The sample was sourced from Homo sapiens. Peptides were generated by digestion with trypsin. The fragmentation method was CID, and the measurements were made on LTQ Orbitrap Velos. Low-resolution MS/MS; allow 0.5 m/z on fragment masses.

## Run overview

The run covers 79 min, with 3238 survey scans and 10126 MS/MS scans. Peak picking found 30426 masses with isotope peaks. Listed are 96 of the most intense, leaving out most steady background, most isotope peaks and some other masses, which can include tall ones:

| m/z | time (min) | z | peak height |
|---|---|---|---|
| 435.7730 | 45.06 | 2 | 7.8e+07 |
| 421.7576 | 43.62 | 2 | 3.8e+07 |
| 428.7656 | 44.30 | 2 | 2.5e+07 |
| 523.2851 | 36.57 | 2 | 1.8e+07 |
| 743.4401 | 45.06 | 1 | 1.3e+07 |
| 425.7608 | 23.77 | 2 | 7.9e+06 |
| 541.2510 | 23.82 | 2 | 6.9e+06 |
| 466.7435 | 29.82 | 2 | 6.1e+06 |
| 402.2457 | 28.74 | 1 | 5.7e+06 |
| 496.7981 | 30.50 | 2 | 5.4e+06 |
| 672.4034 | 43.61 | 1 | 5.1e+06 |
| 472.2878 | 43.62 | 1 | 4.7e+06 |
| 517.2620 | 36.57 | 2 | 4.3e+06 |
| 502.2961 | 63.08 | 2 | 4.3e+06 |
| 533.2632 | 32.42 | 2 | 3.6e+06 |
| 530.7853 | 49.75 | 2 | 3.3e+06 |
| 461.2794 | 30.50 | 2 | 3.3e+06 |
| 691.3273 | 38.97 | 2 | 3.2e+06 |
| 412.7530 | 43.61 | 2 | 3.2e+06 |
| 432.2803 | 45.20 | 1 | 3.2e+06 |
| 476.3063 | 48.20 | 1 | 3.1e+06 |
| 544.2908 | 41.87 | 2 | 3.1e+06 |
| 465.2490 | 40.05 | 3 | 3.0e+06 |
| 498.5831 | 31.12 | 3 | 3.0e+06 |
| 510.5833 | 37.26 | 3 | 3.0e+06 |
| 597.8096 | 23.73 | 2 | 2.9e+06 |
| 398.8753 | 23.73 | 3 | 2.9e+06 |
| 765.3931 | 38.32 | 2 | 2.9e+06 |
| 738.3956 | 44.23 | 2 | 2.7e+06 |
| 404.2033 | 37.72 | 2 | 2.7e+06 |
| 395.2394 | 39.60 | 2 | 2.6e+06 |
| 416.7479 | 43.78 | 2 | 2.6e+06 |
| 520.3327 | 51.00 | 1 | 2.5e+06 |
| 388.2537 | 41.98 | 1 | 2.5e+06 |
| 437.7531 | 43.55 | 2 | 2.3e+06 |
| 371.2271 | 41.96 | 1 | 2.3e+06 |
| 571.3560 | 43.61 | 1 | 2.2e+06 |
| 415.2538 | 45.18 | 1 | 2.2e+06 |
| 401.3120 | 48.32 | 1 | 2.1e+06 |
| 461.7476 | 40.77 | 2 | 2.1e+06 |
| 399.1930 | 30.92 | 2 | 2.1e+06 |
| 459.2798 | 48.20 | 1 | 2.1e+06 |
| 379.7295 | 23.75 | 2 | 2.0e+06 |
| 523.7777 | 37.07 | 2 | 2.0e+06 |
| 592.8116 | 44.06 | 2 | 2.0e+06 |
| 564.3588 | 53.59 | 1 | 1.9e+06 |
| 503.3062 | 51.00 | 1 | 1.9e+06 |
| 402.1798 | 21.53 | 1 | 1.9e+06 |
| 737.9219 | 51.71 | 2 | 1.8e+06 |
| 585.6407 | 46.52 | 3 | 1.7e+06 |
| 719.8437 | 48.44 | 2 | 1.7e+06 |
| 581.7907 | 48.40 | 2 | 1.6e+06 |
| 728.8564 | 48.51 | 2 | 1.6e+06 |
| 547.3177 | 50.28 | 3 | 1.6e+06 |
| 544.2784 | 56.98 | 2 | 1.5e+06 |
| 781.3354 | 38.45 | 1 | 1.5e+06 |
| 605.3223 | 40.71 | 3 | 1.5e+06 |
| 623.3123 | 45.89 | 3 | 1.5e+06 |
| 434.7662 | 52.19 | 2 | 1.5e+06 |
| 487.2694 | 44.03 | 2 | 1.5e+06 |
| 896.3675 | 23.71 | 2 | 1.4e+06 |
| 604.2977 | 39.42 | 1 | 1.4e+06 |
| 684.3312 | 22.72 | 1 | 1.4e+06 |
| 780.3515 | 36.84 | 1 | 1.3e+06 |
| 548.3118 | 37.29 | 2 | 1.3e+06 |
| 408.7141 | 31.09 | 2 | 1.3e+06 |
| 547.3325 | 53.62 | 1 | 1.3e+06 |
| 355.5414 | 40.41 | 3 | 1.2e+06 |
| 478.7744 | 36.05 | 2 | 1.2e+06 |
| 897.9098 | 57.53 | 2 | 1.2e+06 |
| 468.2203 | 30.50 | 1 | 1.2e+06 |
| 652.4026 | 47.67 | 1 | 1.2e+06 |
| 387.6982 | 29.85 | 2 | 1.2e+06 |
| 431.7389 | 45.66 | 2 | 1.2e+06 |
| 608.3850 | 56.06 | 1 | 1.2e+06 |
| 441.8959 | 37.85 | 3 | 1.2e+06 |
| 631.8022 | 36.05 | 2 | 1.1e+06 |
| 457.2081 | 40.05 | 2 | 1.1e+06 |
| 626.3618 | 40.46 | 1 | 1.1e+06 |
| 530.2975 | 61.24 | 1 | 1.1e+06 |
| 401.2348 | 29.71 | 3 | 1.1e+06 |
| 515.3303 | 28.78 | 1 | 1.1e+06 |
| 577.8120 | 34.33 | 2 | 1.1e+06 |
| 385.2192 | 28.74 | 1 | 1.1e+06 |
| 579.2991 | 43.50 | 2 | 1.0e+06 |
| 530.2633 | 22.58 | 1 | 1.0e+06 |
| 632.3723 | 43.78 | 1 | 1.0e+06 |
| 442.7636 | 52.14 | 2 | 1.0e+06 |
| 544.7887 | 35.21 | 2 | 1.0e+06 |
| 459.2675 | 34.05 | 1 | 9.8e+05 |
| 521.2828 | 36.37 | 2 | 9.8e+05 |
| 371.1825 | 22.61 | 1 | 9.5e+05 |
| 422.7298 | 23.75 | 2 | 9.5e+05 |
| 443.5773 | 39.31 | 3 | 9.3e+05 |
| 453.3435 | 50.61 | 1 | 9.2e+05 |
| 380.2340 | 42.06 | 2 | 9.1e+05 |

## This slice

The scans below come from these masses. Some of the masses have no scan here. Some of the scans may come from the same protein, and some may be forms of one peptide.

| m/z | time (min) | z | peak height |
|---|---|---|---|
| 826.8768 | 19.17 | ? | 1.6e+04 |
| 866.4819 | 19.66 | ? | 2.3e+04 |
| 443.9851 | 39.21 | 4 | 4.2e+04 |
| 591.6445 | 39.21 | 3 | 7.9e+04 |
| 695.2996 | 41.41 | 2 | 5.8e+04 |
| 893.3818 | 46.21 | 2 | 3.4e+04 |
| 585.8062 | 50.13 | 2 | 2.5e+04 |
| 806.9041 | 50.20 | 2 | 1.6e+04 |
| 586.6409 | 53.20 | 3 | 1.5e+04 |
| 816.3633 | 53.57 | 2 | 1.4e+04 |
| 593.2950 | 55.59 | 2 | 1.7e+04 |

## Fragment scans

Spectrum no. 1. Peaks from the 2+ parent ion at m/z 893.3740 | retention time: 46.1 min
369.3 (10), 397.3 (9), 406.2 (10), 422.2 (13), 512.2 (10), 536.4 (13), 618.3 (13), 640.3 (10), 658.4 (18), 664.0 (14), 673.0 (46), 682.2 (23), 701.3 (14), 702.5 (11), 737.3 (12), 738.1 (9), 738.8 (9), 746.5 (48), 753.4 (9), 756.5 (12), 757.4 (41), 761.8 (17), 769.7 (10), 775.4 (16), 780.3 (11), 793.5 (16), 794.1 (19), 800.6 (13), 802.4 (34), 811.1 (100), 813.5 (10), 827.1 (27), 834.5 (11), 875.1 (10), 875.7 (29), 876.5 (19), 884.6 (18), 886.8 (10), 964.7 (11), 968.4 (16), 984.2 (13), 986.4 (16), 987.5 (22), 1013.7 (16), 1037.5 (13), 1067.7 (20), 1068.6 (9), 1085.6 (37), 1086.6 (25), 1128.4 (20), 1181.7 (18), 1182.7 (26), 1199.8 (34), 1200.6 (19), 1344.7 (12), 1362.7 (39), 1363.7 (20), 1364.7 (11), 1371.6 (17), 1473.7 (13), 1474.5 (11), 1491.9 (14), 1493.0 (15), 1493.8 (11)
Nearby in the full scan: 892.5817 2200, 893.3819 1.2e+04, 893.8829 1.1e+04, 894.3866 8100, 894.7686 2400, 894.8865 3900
Proposed sequence: EADVDQDGRVNYEEF
Estimated probability: 0.99
Source protein: Calmodulin-like protein 5 (CALML5, Q9NZT1), a common contaminant
Peak labels: [(701.3, "y5"), (800.6, "y6"), (1013.7, "y8"), (1128.4, "y9"), (1371.6, "y11"), (793.5, "y13(2+)"), (658.4, "b6"), (986.4, "b9"), (1085.6, "b10"), (1199.8, "b11"), (1362.7, "b12"), (1491.9, "b13"), (746.5, "b13(2+)"), (811.1, "b14(2+)"), (406.2, "y3-H2O"), (397.3, "b4-H2O"), (512.2, "b5-H2O"), (640.3, "b6-H2O"), (968.4, "b9-H2O"), (1067.7, "b10-H2O"), (1181.7, "b11-H2O"), (1182.7, "b11-NH3"), (1344.7, "b12-H2O"), (1473.7, "b13-H2O"), (884.6, "parent-H2O(2+)"), (1068.6, "b10-H2O M+1"), (1086.6, "b10 M+1"), (1200.6, "b11 M+1"), (1363.7, "b12 M+1"), (1493.0, "b13 M+1")]

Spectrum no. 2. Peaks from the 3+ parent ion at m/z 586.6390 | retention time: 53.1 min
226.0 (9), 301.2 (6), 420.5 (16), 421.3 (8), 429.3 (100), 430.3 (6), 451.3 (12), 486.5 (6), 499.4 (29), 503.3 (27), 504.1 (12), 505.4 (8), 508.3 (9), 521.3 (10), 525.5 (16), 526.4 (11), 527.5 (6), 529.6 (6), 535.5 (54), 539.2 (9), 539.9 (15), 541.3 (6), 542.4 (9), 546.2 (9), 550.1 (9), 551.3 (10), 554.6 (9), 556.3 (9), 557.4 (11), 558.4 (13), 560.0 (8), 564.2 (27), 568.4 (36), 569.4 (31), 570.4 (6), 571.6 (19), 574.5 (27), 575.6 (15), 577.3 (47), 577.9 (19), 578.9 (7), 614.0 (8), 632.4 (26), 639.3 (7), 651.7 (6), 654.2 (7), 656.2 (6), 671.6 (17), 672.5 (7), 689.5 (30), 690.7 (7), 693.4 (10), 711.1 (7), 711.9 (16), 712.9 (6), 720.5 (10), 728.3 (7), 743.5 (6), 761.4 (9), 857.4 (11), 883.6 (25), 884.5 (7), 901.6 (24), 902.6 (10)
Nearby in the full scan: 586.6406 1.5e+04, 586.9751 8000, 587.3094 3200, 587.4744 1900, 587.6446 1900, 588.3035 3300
Proposed sequence: (+42.01)-LYKELPDPQESIQR
Estimated probability: 0.75
Source protein: Serotransferrin (TF, Q29443, Bos taurus), a common contaminant, if the peptide is right
Peak labels: [(503.3, "y4"), (632.4, "y5"), (857.4, "y7"), (429.3, "y7(2+)"), (535.5, "y9(2+)"), (720.5, "y12(2+)"), (689.5, "b5"), (901.6, "b7"), (451.3, "b7(2+)"), (564.2, "b9(2+)"), (301.2, "b2-H2O"), (558.4, "b4-H2O"), (504.1, "y4 M+1"), (690.7, "b5 M+1"), (902.6, "b7 M+1")]

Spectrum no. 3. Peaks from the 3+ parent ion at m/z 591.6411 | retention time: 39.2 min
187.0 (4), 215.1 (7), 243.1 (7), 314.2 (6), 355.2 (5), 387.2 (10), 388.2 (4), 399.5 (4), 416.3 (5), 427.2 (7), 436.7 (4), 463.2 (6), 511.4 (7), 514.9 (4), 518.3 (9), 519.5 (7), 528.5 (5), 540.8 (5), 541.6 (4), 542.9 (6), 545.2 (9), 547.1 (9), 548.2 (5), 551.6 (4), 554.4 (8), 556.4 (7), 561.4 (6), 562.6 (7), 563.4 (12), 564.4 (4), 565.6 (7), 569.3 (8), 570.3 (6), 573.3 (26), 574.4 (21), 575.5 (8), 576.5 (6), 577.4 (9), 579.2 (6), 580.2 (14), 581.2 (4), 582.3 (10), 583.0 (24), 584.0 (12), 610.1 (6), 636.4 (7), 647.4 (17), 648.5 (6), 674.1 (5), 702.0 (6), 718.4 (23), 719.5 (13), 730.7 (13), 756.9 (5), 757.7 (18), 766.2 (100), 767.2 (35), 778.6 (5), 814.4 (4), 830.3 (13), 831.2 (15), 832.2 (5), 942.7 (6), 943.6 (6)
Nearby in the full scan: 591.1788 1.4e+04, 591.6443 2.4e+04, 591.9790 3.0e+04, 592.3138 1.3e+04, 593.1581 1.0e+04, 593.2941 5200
Proposed sequence: LEALKEGGGSLAEYHAK
Estimated probability: 0.99
Source protein: Apolipoprotein A-I (APOA1, P15497, Bos taurus), a common contaminant
Peak labels: [(355.2, "y3"), (518.3, "y4"), (647.4, "y5"), (718.4, "y6"), (545.2, "y11(2+)"), (730.7, "y14(2+)"), (766.2, "y15(2+)"), (830.3, "y16(2+)"), (243.1, "b2"), (314.2, "b3"), (427.2, "b4"), (528.5, "b11(2+)"), (215.1, "a2"), (648.5, "y5 M+1"), (719.5, "y6 M+1")]

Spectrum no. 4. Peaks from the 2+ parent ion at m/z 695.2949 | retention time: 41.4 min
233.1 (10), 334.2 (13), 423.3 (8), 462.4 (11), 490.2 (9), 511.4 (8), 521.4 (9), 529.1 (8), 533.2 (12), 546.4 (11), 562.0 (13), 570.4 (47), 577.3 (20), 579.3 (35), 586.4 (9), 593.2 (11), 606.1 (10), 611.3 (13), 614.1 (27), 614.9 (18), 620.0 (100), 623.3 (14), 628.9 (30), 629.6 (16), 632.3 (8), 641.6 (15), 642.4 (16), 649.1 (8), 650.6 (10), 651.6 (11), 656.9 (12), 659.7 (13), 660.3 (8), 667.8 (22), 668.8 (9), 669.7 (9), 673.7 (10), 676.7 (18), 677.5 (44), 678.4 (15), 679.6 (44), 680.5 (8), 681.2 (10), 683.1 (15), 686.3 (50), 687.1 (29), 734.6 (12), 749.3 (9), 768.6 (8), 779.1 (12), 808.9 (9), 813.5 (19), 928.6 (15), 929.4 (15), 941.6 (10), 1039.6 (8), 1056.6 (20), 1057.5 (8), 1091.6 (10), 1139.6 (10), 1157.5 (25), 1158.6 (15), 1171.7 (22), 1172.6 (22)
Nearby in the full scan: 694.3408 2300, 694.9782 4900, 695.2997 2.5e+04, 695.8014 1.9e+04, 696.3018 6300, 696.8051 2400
Proposed sequence: AFDQDGDGHITVD
Estimated probability: 0.99
Source protein: Calmodulin-like protein 5 (CALML5, Q9NZT1), a common contaminant
Peak labels: [(233.1, "y2"), (641.6, "y6"), (813.5, "y8"), (928.6, "y9"), (1171.7, "y11"), (586.4, "y11(2+)"), (462.4, "b4"), (577.3, "b5"), (749.3, "b7"), (1157.5, "b11"), (579.3, "b11(2+)"), (628.9, "b12(2+)"), (1139.6, "b11-H2O"), (620.0, "b12-H2O(2+)"), (334.2, "b3 or y3"), (1039.6, "b10-NH3 or y10-NH3"), (1056.6, "y10 or b10"), (686.3, "parent-H2O(2+)"), (1158.6, "b11 M+1")]

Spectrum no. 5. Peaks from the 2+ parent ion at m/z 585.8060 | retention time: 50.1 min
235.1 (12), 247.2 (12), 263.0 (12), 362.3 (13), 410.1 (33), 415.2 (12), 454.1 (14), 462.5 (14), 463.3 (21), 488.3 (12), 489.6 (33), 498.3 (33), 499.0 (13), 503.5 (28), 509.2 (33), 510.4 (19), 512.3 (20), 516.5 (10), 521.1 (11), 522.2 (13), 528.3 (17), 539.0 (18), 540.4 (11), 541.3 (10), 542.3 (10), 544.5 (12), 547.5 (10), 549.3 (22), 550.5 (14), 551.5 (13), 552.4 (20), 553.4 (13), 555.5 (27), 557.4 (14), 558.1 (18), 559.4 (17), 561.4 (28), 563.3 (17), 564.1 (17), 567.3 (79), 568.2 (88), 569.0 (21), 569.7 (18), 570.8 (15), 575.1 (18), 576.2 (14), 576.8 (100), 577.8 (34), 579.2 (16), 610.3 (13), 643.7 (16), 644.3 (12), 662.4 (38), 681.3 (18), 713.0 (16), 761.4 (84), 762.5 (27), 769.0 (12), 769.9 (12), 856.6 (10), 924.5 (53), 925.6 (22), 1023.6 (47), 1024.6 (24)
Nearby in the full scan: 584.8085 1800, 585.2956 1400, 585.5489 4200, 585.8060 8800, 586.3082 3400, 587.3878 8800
Proposed sequence: VKDFATVYVE
Estimated probability: 0.99
Source protein: Apolipoprotein A-I (APOA1, P15497, Bos taurus), a common contaminant
Peak labels: [(247.2, "y2"), (410.1, "y3"), (509.2, "y4"), (610.3, "y5"), (681.3, "y6"), (561.4, "b5"), (662.4, "b6"), (761.4, "b7"), (924.5, "b8"), (1023.6, "b9"), (644.3, "b6-H2O"), (576.8, "parent-H2O(2+)"), (762.5, "b7 M+1"), (925.6, "b8 M+1"), (1024.6, "b9 M+1")]

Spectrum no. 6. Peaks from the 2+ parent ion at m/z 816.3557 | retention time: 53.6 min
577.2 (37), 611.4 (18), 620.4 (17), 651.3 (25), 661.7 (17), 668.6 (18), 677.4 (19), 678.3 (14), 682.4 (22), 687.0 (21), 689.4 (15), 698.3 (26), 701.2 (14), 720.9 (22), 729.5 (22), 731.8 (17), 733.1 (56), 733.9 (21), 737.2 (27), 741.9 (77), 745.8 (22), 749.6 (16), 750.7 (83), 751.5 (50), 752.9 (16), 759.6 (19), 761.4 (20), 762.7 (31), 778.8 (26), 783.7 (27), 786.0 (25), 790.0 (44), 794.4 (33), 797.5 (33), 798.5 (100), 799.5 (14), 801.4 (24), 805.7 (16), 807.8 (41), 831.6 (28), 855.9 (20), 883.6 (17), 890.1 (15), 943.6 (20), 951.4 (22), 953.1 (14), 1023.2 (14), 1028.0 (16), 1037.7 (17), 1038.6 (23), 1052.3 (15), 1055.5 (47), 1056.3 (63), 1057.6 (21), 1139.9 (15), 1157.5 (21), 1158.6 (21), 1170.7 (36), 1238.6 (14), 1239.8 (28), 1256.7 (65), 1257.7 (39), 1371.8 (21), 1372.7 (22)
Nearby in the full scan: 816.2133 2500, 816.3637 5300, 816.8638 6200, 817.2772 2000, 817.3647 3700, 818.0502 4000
Compared with scan 4, this peptide measures about 242.12 Da heavier. Shared peaks include that scan's b5 and b11. Shifted by that mass: that scan's y6 to 883.6 (y8 here), y8 to 1055.5 (y10 here), y9 to 1170.7 (y11 here).
Proposed sequence: AFDQDGDGHITVDEL
Estimated probability: 0.99
Source protein: Calmodulin-like protein 5 (CALML5, Q9NZT1), a common contaminant
Peak labels: [(689.4, "y6"), (883.6, "y8"), (1055.5, "y10"), (1170.7, "y11"), (577.2, "b5"), (1056.3, "b10"), (1157.5, "b11"), (1256.7, "b12"), (1238.6, "b12-H2O"), (807.8, "parent-H2O(2+)"), (1257.7, "b12 M+1")]

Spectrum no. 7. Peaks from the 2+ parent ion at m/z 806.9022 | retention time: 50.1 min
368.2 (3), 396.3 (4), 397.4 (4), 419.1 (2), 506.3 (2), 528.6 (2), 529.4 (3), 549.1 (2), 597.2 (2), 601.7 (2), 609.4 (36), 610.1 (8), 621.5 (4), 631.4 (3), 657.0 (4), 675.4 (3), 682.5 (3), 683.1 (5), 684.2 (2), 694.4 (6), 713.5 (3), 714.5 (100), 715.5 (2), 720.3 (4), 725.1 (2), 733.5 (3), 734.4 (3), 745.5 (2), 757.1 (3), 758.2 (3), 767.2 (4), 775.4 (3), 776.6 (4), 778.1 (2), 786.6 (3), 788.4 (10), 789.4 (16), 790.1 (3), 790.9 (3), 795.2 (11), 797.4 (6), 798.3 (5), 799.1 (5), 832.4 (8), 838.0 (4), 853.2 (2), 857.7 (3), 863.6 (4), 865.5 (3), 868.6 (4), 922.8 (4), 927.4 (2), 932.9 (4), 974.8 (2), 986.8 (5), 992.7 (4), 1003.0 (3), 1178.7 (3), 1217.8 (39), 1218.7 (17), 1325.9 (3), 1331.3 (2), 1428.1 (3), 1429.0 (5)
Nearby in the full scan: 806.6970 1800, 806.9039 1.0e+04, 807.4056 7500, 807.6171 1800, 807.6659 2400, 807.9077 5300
Proposed sequence: GQPLPQEELDAM(+15.99)IR
Estimated probability: 0.99
Source protein: Calmodulin-like protein 5 (CALML5, Q9NZT1), a common contaminant
Peak labels: [(863.6, "y7"), (1217.8, "y10"), (609.4, "y10(2+)"), (714.5, "y12(2+)"), (1178.7, "b11"), (1325.9, "b12"), (733.5, "b7-NH3"), (1218.7, "y10 M+1")]

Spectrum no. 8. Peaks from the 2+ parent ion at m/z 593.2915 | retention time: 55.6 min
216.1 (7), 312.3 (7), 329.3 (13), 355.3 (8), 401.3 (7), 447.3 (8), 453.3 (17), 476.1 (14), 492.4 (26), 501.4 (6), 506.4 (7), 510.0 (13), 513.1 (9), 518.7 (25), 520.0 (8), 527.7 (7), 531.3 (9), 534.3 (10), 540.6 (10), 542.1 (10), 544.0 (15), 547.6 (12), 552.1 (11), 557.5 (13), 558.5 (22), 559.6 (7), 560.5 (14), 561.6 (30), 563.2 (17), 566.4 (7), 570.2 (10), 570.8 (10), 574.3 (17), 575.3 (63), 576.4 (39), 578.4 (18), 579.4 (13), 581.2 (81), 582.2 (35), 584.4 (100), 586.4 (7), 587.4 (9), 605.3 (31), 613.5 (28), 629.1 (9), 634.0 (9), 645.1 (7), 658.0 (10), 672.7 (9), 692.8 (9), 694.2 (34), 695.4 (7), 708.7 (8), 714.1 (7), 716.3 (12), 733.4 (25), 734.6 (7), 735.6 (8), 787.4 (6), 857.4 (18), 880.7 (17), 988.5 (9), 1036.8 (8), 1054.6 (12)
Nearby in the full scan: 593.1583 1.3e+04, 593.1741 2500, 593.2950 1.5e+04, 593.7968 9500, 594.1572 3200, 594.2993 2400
Proposed sequence: NTLYLQM(+15.99)SSL
Estimated probability: 0.99
Peak labels: [(453.3, "y4"), (581.2, "y5"), (694.2, "y6"), (857.4, "y7"), (216.1, "b2"), (329.3, "b3"), (492.4, "b4"), (605.3, "b5"), (733.4, "b6"), (1054.6, "b9"), (563.2, "y5-H2O"), (312.3, "b3-NH3"), (587.4, "b5-H2O"), (716.3, "b6-NH3"), (584.4, "parent-H2O(2+)"), (582.2, "y5 M+1"), (695.4, "y6 M+1"), (734.6, "b6 M+1")]

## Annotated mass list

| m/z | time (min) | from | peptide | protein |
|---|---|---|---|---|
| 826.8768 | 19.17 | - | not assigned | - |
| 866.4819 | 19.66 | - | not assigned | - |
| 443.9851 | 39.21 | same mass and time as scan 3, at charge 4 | LEALKEGGGSLAEYHAK | APOA1 of Bos taurus, a contaminant |
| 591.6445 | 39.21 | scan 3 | LEALKEGGGSLAEYHAK | APOA1 of Bos taurus, a contaminant |
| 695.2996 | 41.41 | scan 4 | AFDQDGDGHITVD | CALML5, a contaminant |
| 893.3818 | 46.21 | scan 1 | EADVDQDGRVNYEEF | CALML5, a contaminant |
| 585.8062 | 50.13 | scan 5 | VKDFATVYVE | APOA1 of Bos taurus, a contaminant |
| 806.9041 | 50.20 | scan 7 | GQPLPQEELDAM(+15.99)IR | CALML5, a contaminant |
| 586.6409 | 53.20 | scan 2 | (+42.01)-LYKELPDPQESIQR (uncertain) | TF of Bos taurus, a contaminant, if the peptide is right |
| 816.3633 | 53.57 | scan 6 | AFDQDGDGHITVDEL | CALML5, a contaminant |
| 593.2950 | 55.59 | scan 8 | NTLYLQM(+15.99)SSL | - |

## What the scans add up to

- Scans 1, 4, 6 and 7: 4 peptides of Calmodulin-like protein 5 (CALML5, Q9NZT1), a common contaminant. These scans cover residues 89-103 and 111-139 of its 146 residues.
- Scans 3 and 5: 2 peptides of Apolipoprotein A-I (APOA1, P15497, Bos taurus), a common contaminant. These scans cover residues 34-43 and 201-217 of its 265 residues.